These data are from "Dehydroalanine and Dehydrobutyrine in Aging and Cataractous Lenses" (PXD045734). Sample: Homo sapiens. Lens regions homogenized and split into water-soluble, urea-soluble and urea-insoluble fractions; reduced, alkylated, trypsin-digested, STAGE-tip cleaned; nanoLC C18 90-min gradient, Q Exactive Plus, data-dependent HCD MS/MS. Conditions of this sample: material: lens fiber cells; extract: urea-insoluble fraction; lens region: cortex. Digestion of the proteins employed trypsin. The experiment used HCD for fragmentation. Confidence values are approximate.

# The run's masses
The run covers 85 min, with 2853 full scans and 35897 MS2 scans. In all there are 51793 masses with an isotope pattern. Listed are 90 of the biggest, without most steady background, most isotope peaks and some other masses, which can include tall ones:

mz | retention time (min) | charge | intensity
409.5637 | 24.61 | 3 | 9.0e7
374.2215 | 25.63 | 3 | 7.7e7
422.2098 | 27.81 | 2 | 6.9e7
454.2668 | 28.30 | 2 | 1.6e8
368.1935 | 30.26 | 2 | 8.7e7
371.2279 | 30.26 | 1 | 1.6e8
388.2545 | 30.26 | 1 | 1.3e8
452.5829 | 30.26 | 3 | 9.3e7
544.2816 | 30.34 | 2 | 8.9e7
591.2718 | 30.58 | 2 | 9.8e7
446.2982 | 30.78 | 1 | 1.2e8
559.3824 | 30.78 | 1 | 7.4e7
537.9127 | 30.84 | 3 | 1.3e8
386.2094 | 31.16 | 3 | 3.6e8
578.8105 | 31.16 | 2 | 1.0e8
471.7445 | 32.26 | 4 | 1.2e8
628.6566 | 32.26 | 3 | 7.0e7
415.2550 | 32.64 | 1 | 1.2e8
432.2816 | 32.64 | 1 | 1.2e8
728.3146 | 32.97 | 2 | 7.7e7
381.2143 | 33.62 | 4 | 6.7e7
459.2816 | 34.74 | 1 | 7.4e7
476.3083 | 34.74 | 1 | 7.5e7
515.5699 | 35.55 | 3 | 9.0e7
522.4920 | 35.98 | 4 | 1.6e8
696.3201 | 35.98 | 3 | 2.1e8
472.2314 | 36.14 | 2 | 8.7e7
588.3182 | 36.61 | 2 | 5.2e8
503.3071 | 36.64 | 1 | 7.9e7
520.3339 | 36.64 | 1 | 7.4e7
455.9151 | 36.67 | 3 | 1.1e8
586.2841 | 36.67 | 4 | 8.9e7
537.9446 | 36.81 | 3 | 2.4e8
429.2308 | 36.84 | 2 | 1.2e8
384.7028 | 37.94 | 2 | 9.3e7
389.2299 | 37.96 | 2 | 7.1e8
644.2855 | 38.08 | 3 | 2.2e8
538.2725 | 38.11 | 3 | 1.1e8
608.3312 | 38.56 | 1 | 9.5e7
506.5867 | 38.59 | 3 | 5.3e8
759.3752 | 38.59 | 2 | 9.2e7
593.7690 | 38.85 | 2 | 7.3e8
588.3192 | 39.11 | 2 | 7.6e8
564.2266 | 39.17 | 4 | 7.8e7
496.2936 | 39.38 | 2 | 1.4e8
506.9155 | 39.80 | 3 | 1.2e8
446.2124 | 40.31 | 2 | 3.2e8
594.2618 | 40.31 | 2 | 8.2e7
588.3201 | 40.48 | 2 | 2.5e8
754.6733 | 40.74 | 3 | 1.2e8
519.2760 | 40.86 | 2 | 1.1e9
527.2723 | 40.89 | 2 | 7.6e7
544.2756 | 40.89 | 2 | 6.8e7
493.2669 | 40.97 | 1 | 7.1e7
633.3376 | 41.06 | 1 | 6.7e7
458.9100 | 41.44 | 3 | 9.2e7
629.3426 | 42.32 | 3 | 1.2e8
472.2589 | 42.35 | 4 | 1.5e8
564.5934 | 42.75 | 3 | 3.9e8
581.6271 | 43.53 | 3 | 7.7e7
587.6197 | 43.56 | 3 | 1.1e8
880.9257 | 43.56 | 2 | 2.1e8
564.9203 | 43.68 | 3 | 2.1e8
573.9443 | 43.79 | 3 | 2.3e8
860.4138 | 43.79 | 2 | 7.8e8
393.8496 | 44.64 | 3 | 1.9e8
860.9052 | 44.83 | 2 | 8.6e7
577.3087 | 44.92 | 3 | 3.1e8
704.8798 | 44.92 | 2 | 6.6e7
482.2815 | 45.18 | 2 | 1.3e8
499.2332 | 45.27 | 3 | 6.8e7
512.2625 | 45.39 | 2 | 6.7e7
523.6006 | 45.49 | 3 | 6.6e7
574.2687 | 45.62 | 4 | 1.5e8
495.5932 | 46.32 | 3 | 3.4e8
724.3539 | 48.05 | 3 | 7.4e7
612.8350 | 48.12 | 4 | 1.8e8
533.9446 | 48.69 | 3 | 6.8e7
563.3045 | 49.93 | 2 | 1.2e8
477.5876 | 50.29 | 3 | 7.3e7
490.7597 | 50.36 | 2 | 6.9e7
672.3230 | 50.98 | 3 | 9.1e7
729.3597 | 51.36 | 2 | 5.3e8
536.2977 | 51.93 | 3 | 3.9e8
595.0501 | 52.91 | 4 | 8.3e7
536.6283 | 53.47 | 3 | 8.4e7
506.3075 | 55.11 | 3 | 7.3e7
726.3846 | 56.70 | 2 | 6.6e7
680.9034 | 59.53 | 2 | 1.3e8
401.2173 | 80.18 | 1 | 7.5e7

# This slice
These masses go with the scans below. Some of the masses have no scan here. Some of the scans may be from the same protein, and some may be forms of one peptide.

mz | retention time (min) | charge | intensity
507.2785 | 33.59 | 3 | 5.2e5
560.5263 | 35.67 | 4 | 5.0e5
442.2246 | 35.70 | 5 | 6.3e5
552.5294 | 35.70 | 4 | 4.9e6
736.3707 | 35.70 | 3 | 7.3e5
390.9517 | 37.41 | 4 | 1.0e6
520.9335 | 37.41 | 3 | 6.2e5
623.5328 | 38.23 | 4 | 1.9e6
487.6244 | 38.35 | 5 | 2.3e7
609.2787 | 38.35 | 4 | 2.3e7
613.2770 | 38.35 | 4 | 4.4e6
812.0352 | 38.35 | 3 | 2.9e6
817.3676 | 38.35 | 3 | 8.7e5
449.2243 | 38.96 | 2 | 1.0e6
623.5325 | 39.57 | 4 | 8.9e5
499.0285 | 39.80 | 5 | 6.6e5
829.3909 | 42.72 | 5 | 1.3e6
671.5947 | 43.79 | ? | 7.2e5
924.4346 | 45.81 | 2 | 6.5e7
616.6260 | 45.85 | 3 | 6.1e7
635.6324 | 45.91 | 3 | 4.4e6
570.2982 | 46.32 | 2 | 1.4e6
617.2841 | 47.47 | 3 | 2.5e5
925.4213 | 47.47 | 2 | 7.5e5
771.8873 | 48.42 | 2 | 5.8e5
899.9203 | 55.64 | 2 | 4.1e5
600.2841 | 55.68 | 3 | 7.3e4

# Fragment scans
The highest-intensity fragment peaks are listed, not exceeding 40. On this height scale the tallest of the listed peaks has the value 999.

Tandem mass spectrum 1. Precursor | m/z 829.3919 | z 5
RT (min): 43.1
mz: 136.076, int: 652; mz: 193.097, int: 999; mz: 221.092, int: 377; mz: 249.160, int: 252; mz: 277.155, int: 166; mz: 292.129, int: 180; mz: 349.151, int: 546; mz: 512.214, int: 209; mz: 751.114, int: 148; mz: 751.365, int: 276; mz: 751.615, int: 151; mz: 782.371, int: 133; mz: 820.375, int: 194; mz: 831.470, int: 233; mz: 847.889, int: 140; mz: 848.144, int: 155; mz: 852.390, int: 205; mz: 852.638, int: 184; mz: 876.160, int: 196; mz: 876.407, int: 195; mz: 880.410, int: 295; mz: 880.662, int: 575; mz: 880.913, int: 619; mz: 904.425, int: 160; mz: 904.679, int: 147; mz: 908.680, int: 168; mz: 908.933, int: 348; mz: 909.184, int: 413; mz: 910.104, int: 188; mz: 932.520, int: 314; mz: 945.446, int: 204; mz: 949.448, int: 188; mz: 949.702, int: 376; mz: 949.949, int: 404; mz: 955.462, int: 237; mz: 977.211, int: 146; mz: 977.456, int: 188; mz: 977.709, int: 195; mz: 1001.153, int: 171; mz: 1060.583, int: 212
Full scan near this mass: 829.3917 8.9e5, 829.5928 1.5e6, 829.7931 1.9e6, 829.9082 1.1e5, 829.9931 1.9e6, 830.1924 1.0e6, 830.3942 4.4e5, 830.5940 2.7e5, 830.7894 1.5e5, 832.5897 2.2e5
Best match: GYQYILEC(cam)DHHGGDYKHWREWGSHAQTSQIQSIR (prob. 0.60)
Annotation: 831.470 (y7) | 932.520 (y8 +T) | 1060.583 (y9 +Q) | 955.462 (y24+++) | 1001.153 (y25+++ +H) | 221.092 (b2 +GY) | 349.151 (b3 +Q) | 512.214 (b4 +Y) | 193.097 (a2) | 136.076 (imm. Y)

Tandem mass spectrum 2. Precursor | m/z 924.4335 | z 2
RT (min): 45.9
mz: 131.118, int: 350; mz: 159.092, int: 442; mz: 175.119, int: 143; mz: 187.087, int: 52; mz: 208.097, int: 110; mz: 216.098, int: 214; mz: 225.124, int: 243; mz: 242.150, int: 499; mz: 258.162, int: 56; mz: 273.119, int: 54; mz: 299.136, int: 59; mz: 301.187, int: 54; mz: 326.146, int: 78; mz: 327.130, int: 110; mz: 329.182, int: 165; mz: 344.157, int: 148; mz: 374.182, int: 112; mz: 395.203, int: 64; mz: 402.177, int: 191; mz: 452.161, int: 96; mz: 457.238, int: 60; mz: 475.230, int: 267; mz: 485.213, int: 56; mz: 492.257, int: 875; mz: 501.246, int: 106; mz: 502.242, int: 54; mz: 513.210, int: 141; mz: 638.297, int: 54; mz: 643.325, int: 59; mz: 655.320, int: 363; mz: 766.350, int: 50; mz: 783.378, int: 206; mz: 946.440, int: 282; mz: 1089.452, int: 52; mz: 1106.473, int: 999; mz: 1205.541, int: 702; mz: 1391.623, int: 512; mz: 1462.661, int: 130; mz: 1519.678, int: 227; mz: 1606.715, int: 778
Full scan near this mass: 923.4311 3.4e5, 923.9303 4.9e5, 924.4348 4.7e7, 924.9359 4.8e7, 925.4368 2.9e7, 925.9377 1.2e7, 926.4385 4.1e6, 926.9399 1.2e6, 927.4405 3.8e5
Best match: IQSGAWVC(cam)YQYPGYR (prob. 0.99)
Annotation: 175.119 (y1 +R) | 395.203 (y3 +GY) | 492.257 (y4 +P) | 655.320 (y5 +Y) | 783.378 (y6 +Q) | 946.440 (y7 +Y) | 1106.473 (y8 +C(cam)) | 1205.541 (y9 +V) | 1391.623 (y10 +W) | 1462.661 (y11 +A) | 1519.678 (y12 +G) | 1606.715 (y13 +S) | 242.150 (b2 +IQ) | 329.182 (b3 +S) | 457.238 (b5 +GA) | 643.325 (b6 +W) | 475.230 (y4-NH3) | 638.297 (y5-NH3) | 766.350 (y6-NH3) | 1089.452 (y8-NH3) | 225.124 (b2-NH3) | 301.187 (a3) | 216.098 (internal-QS) | 273.119 (internal-QSG) | 344.157 (internal-QSGA) | 402.177 (internal-SGAW) | 452.161 (internal-C(cam)YQ) | 159.092 (imm. W)

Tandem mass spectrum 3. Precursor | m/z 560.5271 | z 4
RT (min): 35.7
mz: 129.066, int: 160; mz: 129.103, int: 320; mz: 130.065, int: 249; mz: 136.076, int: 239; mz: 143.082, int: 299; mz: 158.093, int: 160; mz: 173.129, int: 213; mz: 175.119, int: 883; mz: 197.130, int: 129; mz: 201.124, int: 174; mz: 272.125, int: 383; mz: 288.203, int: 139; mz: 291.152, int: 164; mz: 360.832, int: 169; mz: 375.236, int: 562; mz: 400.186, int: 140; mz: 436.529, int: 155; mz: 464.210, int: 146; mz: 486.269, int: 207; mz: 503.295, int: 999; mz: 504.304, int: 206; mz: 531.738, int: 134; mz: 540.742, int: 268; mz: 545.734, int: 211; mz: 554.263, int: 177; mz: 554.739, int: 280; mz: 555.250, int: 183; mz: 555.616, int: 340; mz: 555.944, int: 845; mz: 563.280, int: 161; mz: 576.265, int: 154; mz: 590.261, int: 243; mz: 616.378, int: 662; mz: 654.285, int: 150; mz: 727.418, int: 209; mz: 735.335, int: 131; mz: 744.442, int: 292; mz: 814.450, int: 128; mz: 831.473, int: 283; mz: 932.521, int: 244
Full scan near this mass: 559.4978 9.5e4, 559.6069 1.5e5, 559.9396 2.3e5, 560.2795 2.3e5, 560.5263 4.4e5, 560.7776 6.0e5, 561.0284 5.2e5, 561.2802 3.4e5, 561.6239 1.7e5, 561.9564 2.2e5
Best match: HWREW(diox)GSHAQTSQIQSIR (prob. 0.40); else HW(diox)REWGSHAQTSQIQSIR (prob. 0.40)
Annotation (best match): 175.119 (y1 +R) | 288.203 (y2 +I) | 375.236 (y3 +S) | 503.295 (y4 +Q) | 616.378 (y5 +I) | 744.442 (y6 +Q) | 831.473 (y7 +S) | 932.521 (y8 +T) | 554.739 (b8++) | 590.261 (b9++ +A) | 654.285 (b10++ +Q) | 436.529 (b10+++) | 158.093 (y1-NH3) | 486.269 (y4-NH3) | 727.418 (y6-NH3) | 814.450 (y7-NH3) | 545.734 (b8-H2O++) | 173.129 (internal-SI-CO) | 201.124 (internal-SI)

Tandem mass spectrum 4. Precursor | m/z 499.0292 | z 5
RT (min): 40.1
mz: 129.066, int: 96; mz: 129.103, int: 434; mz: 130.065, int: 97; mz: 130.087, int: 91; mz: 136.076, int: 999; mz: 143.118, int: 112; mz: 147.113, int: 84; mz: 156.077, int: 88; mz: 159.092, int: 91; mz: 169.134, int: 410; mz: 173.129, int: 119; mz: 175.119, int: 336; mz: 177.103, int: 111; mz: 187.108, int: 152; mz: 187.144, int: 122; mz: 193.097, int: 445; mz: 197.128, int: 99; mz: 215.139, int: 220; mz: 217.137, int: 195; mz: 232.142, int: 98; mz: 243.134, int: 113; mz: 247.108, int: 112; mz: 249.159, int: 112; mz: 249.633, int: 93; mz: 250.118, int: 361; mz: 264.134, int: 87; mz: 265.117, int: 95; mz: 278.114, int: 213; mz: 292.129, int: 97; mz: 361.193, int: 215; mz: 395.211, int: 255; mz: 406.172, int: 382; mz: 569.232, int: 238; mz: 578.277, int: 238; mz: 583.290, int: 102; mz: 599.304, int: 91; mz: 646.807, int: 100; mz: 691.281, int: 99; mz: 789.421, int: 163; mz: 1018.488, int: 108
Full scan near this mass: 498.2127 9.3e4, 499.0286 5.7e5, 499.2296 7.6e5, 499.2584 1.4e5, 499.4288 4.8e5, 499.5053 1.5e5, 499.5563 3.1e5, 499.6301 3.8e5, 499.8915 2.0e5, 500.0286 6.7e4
Best match: (cam)-GYQYILEC(cam)DHHGGDYKHWR (prob. 0.75)
Annotation: 175.119 (y1 +R) | 249.633 (y3++ +HW) | 789.421 (y5 +YK) | 395.211 (y5++) | 1018.488 (y8 +GGD) | 578.277 (y9++ +H) | 646.807 (y10++ +H) | 278.114 (b2 +(cam)-GY) | 406.172 (b3 +Q) | 569.232 (b4 +Y) | 250.118 (a2) | 215.139 (internal-LE-CO) | 243.134 (internal-LE) | 264.134 (internal-YQ-CO) | 292.129 (internal-YQ) | 136.076 (imm. Y) | 159.092 (imm. W)

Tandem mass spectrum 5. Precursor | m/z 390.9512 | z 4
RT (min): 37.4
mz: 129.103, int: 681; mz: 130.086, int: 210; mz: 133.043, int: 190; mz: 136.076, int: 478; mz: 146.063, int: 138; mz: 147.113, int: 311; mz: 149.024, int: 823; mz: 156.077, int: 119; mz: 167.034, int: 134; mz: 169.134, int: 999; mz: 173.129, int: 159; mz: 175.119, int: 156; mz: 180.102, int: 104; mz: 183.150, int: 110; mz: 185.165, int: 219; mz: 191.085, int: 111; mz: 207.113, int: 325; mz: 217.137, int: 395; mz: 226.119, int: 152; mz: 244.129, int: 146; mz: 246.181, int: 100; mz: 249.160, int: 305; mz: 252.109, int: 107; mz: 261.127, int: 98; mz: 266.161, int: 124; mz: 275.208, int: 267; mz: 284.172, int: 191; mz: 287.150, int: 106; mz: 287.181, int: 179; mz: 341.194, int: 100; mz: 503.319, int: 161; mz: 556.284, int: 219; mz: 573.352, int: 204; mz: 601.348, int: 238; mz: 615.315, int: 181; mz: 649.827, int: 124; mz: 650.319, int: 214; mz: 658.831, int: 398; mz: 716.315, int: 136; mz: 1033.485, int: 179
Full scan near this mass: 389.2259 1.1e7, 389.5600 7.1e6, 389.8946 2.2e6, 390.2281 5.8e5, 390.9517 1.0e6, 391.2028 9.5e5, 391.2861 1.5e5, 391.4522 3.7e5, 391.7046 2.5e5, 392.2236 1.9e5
Best match: LMSFRPIC(cam)SANHK (prob. 0.99)
Annotation: 147.113 (y1 +K) | 284.172 (y2 +H) | 556.284 (y5 +SAN) | 716.315 (y6 +C(cam)) | 615.315 (y10++) | 658.831 (y11++ +S) | 129.103 (y1-H2O) | 130.086 (y1-NH3) | 266.161 (y2-H2O) | 649.827 (y11-H2O++) | 650.319 (y11-NH3++) | 217.137 (a2) | 133.043 (imm. C(cam))

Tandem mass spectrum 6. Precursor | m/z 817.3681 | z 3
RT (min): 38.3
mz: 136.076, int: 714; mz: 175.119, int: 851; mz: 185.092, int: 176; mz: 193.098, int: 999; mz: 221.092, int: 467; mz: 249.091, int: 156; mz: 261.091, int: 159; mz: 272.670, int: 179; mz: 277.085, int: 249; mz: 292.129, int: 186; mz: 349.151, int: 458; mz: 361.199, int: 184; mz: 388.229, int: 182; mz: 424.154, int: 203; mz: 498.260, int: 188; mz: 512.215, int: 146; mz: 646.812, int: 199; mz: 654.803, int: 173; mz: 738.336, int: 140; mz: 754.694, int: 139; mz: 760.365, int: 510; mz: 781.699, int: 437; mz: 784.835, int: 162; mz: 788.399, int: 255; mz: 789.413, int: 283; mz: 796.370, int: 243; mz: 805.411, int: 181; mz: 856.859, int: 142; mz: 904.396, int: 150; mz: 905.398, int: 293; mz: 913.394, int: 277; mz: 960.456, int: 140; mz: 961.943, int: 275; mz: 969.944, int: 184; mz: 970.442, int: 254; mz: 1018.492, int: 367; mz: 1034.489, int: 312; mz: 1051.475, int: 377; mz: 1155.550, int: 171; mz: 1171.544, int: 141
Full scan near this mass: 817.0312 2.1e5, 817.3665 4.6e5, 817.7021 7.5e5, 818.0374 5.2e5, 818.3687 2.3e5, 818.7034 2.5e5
Best match: GYQYILEC(cam)DHH(ox)GGDYKHWR (prob. 0.35); else GYQYILEC(cam)DH(ox)HGGDYKHWR (prob. 0.35)
Annotation (best match): 175.119 (y1 +R) | 361.199 (y2 +W) | 498.260 (y3 +H) | 789.413 (y5 +YK) | 1018.492 (y8 +GGD) | 1171.544 (y9 +H(ox)) | 654.803 (y10++ +H) | 856.859 (y13++ +EC(cam)D) | 913.394 (y14++ +L) | 969.944 (y15++ +I) | 1051.475 (y16++ +Y) | 221.092 (b2 +GY) | 349.151 (b3 +Q) | 512.215 (b4 +Y) | 904.396 (y14-H2O++) | 193.098 (a2) | 292.129 (internal-YQ) | 136.076 (imm. Y) | 970.442 (y15++ M+1)

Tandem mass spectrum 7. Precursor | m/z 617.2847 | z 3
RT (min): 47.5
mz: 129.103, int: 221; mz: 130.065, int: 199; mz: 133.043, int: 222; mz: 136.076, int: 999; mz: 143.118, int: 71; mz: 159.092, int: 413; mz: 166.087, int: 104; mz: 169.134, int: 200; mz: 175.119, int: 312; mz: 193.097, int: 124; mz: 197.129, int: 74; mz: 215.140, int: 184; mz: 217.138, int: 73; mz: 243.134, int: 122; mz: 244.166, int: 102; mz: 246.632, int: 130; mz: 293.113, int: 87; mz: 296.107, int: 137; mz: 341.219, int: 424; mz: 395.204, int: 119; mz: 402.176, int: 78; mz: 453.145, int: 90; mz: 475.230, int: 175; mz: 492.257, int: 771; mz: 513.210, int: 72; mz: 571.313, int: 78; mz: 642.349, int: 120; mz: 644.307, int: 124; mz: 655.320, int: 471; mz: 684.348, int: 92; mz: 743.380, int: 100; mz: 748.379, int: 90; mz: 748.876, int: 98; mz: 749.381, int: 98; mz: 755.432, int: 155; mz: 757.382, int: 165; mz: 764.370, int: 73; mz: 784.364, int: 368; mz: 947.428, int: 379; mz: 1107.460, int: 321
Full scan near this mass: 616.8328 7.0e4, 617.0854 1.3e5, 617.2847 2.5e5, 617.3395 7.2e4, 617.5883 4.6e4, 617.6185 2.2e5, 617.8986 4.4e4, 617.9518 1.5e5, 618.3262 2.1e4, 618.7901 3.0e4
Against scan 2, this peptide measures about 1.98 Da heavier. The peaks in common include that scan's y1, y3, y4 and y5.
Best match: IQ(deam)SGAWVC(cam)YQ(deam)YPGYR (prob. 0.98)
Annotation: 175.119 (y1 +R) | 395.204 (y3 +GY) | 492.257 (y4 +P) | 246.632 (y4++) | 655.320 (y5 +Y) | 784.364 (y6 +Q(deam)) | 947.428 (y7 +Y) | 1107.460 (y8 +C(cam)) | 243.134 (b2 +IQ(deam)) | 644.307 (b6) | 743.380 (b7 +V) | 475.230 (y4-NH3) | 215.140 (a2) | 293.113 (internal-YQ(deam)) | 402.176 (internal-SGAW) | 453.145 (internal-C(cam)YQ(deam)) | 133.043 (imm. C(cam)) | 136.076 (imm. Y) | 159.092 (imm. W)

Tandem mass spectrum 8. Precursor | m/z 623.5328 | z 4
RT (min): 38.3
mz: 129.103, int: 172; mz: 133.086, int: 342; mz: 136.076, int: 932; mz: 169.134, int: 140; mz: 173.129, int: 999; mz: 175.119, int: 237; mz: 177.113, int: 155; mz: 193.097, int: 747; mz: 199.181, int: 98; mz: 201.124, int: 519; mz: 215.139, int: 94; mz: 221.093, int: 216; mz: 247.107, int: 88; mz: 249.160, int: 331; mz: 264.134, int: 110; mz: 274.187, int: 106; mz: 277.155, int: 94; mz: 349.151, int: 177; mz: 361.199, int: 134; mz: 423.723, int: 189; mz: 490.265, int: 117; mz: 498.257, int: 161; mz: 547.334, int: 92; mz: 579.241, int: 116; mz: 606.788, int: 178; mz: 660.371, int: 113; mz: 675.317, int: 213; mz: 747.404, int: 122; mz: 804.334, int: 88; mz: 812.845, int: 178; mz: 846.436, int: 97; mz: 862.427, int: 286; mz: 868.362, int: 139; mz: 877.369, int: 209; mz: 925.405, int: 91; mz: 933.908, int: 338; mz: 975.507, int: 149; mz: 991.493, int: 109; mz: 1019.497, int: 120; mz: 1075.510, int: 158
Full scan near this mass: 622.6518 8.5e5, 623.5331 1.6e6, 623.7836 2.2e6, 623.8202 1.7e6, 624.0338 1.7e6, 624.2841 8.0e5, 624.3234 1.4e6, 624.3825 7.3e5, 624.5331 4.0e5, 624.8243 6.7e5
Best match: GYQYILEC(cam)DHHGGDYK(cam)HWR (prob. 0.70)
Annotation: 175.119 (y1 +R) | 361.199 (y2 +W) | 498.257 (y3 +H) | 846.436 (y5 +YK(cam)) | 423.723 (y5++) | 1075.510 (y8 +GGD) | 606.788 (y9++ +H) | 675.317 (y10++ +H) | 812.845 (y12++ +C(cam)D) | 877.369 (y13++ +E) | 933.908 (y14++ +L) | 221.093 (b2 +GY) | 349.151 (b3 +Q) | 804.334 (y12-NH3++) | 868.362 (y13-H2O++) | 193.097 (a2) | 249.160 (internal-YI-CO) | 277.155 (internal-YI) | 136.076 (imm. Y)

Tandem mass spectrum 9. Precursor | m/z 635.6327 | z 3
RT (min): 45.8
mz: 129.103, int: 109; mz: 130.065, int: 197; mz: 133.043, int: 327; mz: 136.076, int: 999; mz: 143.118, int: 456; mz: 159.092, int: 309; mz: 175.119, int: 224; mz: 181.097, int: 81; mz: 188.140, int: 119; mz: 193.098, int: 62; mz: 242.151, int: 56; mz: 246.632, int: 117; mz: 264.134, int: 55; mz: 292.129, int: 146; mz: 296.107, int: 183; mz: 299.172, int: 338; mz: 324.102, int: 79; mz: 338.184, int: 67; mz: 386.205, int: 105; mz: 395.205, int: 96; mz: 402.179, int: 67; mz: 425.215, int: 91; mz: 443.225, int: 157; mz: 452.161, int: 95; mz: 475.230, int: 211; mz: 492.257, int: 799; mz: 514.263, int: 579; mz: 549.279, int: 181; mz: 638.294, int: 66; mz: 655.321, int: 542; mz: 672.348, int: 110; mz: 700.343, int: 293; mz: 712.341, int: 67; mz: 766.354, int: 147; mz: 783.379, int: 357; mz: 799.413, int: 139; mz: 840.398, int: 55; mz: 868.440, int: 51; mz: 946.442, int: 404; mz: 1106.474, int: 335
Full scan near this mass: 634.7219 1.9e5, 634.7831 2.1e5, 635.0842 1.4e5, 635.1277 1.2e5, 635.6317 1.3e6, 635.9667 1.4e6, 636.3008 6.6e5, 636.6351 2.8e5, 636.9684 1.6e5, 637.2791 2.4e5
Against scan 2, this peptide measures about 57.02 Da heavier. The peaks in common include scan 2's y1, y3, y4, y5, y6, y7 and y8. Moved by the same mass: scan 2's b2 to 299.172, b3 to 386.205, b5 to 514.263, b6 to 700.343.
Best match: (cam)-IQSGAWVC(cam)YQYPGYR (prob. 0.75)
Annotation: 175.119 (y1 +R) | 338.184 (y2 +Y) | 395.205 (y3 +G) | 492.257 (y4 +P) | 246.632 (y4++) | 655.321 (y5 +Y) | 783.379 (y6 +Q) | 946.442 (y7 +Y) | 1106.474 (y8 +C(cam)) | 299.172 (b2 +(cam)-IQ) | 386.205 (b3 +S) | 443.225 (b4 +G) | 514.263 (b5 +A) | 700.343 (b6 +W) | 799.413 (b7 +V) | 475.230 (y4-NH3) | 638.294 (y5-NH3) | 766.354 (y6-NH3) | 425.215 (b4-H2O) | 143.118 (a1) | 672.348 (a6) | 264.134 (internal-YQ-CO) | 292.129 (internal-YQ) | 296.107 (internal-C(cam)Y-CO) | 324.102 (internal-C(cam)Y) | 402.179 (internal-SGAW) | 452.161 (internal-C(cam)YQ) | 133.043 (imm. C(cam)) | 136.076 (imm. Y) | 159.092 (imm. W)

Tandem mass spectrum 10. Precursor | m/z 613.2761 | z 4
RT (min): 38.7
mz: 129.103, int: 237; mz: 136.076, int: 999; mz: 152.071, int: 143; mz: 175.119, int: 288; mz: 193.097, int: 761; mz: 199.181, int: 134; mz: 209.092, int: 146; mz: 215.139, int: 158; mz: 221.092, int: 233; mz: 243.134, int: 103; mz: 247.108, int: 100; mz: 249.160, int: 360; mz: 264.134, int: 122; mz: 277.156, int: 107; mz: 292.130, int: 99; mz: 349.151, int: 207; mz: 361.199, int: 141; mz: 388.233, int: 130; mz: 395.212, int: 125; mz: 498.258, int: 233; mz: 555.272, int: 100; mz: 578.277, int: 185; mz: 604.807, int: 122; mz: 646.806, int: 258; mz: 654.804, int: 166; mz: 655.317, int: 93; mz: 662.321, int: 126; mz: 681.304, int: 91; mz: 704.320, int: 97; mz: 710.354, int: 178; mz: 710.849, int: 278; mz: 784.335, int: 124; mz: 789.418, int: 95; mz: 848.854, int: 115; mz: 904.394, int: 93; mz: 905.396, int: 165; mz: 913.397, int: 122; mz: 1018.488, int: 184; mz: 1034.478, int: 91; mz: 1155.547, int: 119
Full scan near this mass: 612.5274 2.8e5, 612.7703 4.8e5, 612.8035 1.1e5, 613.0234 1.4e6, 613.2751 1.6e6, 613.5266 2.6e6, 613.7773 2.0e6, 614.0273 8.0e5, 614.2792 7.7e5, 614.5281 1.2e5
Best match: not identified

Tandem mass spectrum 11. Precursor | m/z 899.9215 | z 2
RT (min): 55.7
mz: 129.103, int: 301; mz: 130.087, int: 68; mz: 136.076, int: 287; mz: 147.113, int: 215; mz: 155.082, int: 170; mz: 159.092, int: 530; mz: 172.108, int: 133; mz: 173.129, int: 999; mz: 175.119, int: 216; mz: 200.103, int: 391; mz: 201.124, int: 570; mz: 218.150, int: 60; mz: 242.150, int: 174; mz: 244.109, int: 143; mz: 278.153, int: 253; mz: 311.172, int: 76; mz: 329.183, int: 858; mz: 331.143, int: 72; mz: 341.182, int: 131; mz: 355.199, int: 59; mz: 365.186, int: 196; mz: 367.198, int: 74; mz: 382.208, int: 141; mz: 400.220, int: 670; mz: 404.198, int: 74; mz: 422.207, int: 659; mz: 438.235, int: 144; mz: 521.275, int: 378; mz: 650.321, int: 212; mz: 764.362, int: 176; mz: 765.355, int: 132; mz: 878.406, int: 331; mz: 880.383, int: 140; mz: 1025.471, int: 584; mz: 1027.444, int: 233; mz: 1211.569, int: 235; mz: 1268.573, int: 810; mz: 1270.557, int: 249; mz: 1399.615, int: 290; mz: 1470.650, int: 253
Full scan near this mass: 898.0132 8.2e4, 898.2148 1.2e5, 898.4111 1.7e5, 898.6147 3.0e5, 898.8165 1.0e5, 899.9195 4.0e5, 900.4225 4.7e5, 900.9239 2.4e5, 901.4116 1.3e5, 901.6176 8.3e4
Best match: SLQAMGWFNNEVGSMK (prob. 0.99)
Annotation: 147.113 (y1 +K) | 278.153 (y2 +M) | 365.186 (y3 +S) | 422.207 (y4 +G) | 521.275 (y5 +V) | 650.321 (y6 +E) | 764.362 (y7 +N) | 878.406 (y8 +N) | 1025.471 (y9 +F) | 1268.573 (y11 +GW) | 1399.615 (y12 +M) | 1470.650 (y13 +A) | 201.124 (b2 +SL) | 329.183 (b3 +Q) | 400.220 (b4 +A) | 129.103 (y1-H2O) | 130.087 (y1-NH3) | 404.198 (y4-H2O) | 311.172 (b3-H2O) | 382.208 (b4-H2O) | 173.129 (a2) | 172.108 (internal-QA-CO) | 200.103 (internal-QA) | 242.150 (internal-LQ) | 244.109 (internal-GW) | 331.143 (internal-QAM) | 159.092 (imm. W)

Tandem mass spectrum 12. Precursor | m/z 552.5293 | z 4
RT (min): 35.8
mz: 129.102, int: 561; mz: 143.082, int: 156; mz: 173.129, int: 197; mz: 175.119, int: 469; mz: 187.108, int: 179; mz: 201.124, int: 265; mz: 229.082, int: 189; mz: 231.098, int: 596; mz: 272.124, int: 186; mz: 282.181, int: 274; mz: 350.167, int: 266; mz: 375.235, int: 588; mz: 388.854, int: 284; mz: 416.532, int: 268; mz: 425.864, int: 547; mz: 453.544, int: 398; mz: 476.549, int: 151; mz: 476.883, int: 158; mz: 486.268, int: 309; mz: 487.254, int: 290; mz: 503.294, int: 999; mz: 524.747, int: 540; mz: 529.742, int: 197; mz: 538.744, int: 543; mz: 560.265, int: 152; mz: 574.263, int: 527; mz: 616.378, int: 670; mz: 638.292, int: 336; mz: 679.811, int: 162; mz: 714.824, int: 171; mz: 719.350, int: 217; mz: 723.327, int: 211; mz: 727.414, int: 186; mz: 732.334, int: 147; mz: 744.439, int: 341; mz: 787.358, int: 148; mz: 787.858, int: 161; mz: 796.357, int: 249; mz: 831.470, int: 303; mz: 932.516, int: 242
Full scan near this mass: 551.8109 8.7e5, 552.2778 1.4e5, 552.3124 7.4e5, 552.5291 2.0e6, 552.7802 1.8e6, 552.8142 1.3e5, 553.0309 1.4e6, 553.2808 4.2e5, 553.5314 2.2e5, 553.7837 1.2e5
Best match: HWREWGSHAQTSQIQSIR (prob. 0.99)
Annotation: 175.119 (y1 +R) | 375.235 (y3 +SI) | 503.294 (y4 +Q) | 616.378 (y5 +I) | 744.439 (y6 +Q) | 831.470 (y7 +S) | 932.516 (y8 +T) | 538.744 (b8++) | 574.263 (b9++ +A) | 638.292 (b10++ +Q) | 425.864 (b10+++) | 732.334 (b12++ +TS) | 796.357 (b13++ +Q) | 486.268 (y4-NH3) | 727.414 (y6-NH3) | 529.742 (b8-H2O++) | 679.811 (b11-H2O++) | 723.327 (b12-H2O++) | 787.358 (b13-H2O++) | 173.129 (internal-SI-CO) | 201.124 (internal-SI) | 787.858 (b13-H2O++ M+1)

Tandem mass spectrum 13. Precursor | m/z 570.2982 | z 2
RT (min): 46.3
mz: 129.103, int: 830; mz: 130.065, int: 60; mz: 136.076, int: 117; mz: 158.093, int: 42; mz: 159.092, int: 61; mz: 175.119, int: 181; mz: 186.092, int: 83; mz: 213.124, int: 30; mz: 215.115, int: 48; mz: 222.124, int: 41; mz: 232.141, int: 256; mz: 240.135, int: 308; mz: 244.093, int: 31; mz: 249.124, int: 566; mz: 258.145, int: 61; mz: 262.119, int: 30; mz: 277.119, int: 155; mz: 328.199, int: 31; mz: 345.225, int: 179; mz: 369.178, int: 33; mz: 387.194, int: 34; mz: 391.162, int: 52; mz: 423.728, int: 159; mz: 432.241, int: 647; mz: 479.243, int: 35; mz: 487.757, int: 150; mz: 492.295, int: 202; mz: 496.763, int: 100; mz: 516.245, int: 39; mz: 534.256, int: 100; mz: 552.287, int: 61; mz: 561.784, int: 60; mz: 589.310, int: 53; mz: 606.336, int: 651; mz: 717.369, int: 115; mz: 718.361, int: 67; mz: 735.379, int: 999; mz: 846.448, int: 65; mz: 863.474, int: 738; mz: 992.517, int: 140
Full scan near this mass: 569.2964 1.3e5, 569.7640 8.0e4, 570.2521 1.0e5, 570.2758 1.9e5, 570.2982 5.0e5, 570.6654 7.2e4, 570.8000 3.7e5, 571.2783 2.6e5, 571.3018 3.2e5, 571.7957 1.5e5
Best match: FEKENFIGR (prob. 0.99)
Annotation: 175.119 (y1 +R) | 232.141 (y2 +G) | 345.225 (y3 +I) | 492.295 (y4 +F) | 606.336 (y5 +N) | 735.379 (y6 +E) | 863.474 (y7 +K) | 432.241 (y7++) | 992.517 (y8 +E) | 496.763 (y8++) | 277.119 (b2 +FE) | 534.256 (b4 +KE) | 158.093 (y1-NH3) | 215.115 (y2-NH3) | 328.199 (y3-NH3) | 589.310 (y5-NH3) | 717.369 (y6-H2O) | 846.448 (y7-NH3) | 423.728 (y7-NH3++) | 487.757 (y8-H2O++) | 516.245 (b4-H2O) | 249.124 (a2) | 561.784 (precursor-NH3++) | 240.135 (internal-EK-H2O) | 244.093 (internal-EN) | 258.145 (internal-EK) | 262.119 (internal-NF) | 391.162 (internal-ENF)

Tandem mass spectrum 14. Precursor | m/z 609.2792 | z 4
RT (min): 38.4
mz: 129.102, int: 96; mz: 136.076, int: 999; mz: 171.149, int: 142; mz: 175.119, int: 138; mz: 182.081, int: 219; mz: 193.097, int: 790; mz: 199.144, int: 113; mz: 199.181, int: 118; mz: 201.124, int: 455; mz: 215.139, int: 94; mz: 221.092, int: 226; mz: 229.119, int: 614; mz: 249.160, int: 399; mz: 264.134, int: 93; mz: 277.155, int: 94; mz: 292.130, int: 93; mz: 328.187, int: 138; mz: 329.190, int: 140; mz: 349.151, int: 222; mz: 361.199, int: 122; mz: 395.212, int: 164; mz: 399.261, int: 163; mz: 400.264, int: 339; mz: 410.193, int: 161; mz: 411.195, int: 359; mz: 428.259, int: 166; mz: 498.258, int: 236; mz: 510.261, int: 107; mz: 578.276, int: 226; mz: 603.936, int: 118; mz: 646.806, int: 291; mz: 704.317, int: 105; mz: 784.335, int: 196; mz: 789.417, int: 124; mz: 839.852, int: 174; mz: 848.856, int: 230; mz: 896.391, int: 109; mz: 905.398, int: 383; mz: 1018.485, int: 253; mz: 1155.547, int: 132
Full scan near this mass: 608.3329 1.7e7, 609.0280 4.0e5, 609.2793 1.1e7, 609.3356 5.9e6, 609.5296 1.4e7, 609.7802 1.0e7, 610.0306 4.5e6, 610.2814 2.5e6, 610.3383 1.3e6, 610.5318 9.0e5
Best match: GYQYILEC(cam)DHHGGDYKHWR (prob. 0.99)
Annotation: 175.119 (y1 +R) | 361.199 (y2 +W) | 498.258 (y3 +H) | 789.417 (y5 +YK) | 395.212 (y5++) | 1018.485 (y8 +GGD) | 1155.547 (y9 +H) | 578.276 (y9++) | 646.806 (y10++ +H) | 704.317 (y11++ +D) | 784.335 (y12++ +C(cam)) | 848.856 (y13++ +E) | 905.398 (y14++ +L) | 603.936 (y14+++) | 221.092 (b2 +GY) | 349.151 (b3 +Q) | 839.852 (y13-H2O++) | 896.391 (y14-H2O++) | 193.097 (a2) | 249.160 (internal-YI-CO) | 264.134 (internal-YQ-CO) | 277.155 (internal-YI) | 292.130 (internal-YQ) | 136.076 (imm. Y)

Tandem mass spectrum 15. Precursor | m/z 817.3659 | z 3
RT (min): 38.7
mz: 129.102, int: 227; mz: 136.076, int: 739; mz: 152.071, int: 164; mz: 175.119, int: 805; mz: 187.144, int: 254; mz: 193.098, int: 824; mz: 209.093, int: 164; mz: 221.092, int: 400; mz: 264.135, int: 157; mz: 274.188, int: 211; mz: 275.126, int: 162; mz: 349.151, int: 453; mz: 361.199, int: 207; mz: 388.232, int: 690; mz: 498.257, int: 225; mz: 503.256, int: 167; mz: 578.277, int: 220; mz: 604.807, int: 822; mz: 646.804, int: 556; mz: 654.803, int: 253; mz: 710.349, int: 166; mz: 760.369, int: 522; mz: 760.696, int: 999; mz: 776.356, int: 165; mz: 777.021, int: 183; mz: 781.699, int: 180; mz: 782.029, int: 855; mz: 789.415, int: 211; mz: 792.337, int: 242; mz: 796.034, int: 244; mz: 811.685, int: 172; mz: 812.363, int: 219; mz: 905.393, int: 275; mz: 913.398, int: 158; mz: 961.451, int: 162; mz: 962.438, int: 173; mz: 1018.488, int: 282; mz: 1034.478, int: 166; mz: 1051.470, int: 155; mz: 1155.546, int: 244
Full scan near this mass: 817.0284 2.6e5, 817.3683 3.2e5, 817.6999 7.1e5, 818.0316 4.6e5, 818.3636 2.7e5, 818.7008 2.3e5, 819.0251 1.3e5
Relative to scan 14, this peptide measures about 15.99 Da heavier. Shared peaks include that scan's b3, y1, y2, y3, y5, y8, y9 and y9++. Moved by the same mass, divided by the ion's charge: that scan's y10++ to 654.803, y12++ to 792.337, y14++ to 913.398.
Best match: GYQYILEC(cam)DH(ox)HGGDYKHWR (prob. 0.75)
Annotation: 175.119 (y1 +R) | 361.199 (y2 +W) | 498.257 (y3 +H) | 789.415 (y5 +YK) | 1018.488 (y8 +GGD) | 1155.546 (y9 +H) | 578.277 (y9++) | 654.803 (y10++ +H(ox)) | 792.337 (y12++ +C(cam)D) | 913.398 (y14++ +LE) | 1051.470 (y16++ +YI) | 221.092 (b2 +GY) | 349.151 (b3 +Q) | 193.098 (a2) | 811.685 (precursor-NH3+++) | 136.076 (imm. Y)

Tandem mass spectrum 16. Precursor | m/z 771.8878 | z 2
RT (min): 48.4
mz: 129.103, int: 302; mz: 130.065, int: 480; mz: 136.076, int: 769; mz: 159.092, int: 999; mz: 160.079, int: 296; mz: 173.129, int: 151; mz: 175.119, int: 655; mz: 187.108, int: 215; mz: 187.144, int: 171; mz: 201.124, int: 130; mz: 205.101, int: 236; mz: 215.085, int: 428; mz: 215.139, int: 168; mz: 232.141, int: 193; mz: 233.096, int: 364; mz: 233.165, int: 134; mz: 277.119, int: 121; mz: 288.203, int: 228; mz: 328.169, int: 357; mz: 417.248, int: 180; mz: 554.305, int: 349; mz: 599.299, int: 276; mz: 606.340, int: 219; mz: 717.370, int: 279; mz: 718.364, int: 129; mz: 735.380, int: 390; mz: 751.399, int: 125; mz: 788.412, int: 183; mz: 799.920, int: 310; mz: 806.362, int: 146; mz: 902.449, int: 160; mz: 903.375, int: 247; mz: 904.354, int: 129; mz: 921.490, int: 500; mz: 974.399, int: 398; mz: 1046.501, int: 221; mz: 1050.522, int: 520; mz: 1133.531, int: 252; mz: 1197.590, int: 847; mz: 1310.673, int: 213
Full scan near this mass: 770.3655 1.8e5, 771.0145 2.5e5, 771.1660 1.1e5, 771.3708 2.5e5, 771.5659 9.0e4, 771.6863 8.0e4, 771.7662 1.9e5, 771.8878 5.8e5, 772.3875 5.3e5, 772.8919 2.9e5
Compared with scan 13, the neutral mass is about 403.18 Da heavier. Recurring here: scan 13's y1, y2, y5 and y6.
Best match: MTIFEK(cm)ENFIGR (prob. 0.75)
Annotation: 175.119 (y1 +R) | 232.141 (y2 +G) | 606.340 (y5 +NFI) | 735.380 (y6 +E) | 921.490 (y7 +K(cm)) | 1050.522 (y8 +E) | 1197.590 (y9 +F) | 599.299 (y9++) | 1310.673 (y10 +I) | 233.096 (b2 +MT) | 717.370 (y6-H2O) | 215.085 (b2-H2O) | 328.169 (b3-H2O) | 205.101 (a2) | 187.144 (internal-TI-CO) | 215.139 (internal-TI) | 277.119 (internal-FE)

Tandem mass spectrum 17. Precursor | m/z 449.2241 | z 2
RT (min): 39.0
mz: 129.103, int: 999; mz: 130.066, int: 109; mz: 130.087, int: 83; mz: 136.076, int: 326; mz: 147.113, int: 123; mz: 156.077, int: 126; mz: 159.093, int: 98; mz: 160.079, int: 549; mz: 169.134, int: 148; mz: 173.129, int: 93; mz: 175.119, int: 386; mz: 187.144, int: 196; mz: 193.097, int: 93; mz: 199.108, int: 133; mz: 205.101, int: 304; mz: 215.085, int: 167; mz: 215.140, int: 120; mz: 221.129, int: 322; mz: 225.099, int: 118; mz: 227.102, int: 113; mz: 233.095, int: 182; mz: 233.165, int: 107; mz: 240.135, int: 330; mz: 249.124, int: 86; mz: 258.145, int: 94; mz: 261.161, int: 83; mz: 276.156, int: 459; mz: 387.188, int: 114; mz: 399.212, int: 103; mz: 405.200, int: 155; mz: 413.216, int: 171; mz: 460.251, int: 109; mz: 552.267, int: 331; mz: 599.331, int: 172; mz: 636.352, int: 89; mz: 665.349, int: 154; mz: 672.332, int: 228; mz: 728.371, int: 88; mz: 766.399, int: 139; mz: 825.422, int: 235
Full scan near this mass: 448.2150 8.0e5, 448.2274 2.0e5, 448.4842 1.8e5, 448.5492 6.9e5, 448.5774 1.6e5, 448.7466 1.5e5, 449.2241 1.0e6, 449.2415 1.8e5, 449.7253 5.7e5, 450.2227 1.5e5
Best match: MTIFEKE (prob. 0.99)
Annotation: 276.156 (y2 +KE) | 405.200 (y3 +E) | 552.267 (y4 +F) | 665.349 (y5 +I) | 766.399 (y6 +T) | 233.095 (b2 +MT) | 258.145 (y2-H2O) | 387.188 (y3-H2O) | 215.085 (b2-H2O) | 205.101 (a2)

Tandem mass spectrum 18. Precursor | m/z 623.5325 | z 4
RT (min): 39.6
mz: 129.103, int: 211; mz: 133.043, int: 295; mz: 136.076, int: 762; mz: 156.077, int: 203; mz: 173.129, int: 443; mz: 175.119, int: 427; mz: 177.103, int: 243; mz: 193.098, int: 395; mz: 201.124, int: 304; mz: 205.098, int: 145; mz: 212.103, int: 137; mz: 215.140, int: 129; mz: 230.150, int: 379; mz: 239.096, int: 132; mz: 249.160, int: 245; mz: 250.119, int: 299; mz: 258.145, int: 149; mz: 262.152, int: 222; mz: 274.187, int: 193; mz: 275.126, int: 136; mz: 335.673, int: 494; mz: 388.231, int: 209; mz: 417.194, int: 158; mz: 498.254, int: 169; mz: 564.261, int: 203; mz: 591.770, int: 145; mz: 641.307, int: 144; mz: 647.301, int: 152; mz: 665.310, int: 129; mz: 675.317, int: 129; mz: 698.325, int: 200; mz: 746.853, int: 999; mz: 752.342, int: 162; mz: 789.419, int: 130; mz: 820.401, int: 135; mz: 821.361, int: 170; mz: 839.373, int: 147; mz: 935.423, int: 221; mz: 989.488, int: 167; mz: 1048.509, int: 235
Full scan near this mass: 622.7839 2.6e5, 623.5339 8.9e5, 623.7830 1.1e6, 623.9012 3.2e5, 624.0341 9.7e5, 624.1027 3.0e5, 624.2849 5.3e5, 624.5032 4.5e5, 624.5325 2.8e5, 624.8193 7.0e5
Best match: GYQYILEC(cam)DH(cam)HGGDYKHWR (prob. 0.10); else GYQYILEC(cam)DHH(cam)GGDYKHWR (prob. 0.10); else GYQYILEC(cam)DHHGGD(cam)YKHWR (prob. 0.05)
Annotation (best match): 175.119 (y1 +R) | 498.254 (y3 +HW) | 789.419 (y5 +YK) | 675.317 (y10++) | 193.098 (a2) | 133.043 (imm. C(cam)) | 136.076 (imm. Y)

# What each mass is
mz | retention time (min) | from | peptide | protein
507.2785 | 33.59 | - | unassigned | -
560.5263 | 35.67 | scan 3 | HWREW(diox)GSHAQTSQIQSIR (site uncertain) | CRYBA1
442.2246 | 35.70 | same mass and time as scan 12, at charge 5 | HWREWGSHAQTSQIQSIR | CRYBA1
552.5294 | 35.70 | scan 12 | HWREWGSHAQTSQIQSIR | CRYBA1
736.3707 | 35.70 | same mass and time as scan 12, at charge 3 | HWREWGSHAQTSQIQSIR | CRYBA1
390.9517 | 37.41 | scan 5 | LMSFRPIC(cam)SANHK | CRYBA1
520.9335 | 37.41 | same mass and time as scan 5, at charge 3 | LMSFRPIC(cam)SANHK | CRYBA1
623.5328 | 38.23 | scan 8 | GYQYILEC(cam)DHHGGDYK(cam)HWR (uncertain) | CRYBA1, if the peptide is right
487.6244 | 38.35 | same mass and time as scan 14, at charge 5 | GYQYILEC(cam)DHHGGDYKHWR | CRYBA1
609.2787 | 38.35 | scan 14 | GYQYILEC(cam)DHHGGDYKHWR | CRYBA1
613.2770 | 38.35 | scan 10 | unassigned | -
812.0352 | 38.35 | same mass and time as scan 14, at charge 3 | GYQYILEC(cam)DHHGGDYKHWR | CRYBA1
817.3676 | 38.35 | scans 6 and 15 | GYQYILEC(cam)DH(ox)HGGDYKHWR (uncertain) | CRYBA1, if the peptide is right
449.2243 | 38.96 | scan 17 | MTIFEKE | CRYBA1
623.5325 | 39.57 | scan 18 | GYQYILEC(cam)DH(cam)HGGDYKHWR (only a guess) | CRYBA1, if the peptide is right
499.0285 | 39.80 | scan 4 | (cam)-GYQYILEC(cam)DHHGGDYKHWR (uncertain) | CRYBA1, if the peptide is right
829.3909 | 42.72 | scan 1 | GYQYILEC(cam)DHHGGDYKHWREWGSHAQTSQIQSIR (uncertain) | CRYBA1, if the peptide is right
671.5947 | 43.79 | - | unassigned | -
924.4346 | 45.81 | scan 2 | IQSGAWVC(cam)YQYPGYR | CRYBA1
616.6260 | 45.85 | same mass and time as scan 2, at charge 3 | IQSGAWVC(cam)YQYPGYR | CRYBA1
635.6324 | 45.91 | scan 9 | (cam)-IQSGAWVC(cam)YQYPGYR (uncertain) | CRYBA1, if the peptide is right
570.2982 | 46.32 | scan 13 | FEKENFIGR | CRYBA1
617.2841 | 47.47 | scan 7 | IQ(deam)SGAWVC(cam)YQ(deam)YPGYR | CRYBA1
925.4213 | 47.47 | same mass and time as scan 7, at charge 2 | IQ(deam)SGAWVC(cam)YQ(deam)YPGYR | CRYBA1
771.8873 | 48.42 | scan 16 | MTIFEK(cm)ENFIGR (uncertain) | CRYBA1, if the peptide is right
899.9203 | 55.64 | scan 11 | SLQAMGWFNNEVGSMK | CRYBA1
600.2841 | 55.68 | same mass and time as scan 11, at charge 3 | SLQAMGWFNNEVGSMK | CRYBA1

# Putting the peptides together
- Scans 2, 3, 5, 7, 11, 12, 13, 14 and 17: 7 peptides of Beta-crystallin A3 (CRYBA1, P05813). These scans cover residues 110-122, 126-137 and 147-211 of its 215 residues. Scans 1, 4, 6, 8, 9, 15, 16 and 18 may belong here too.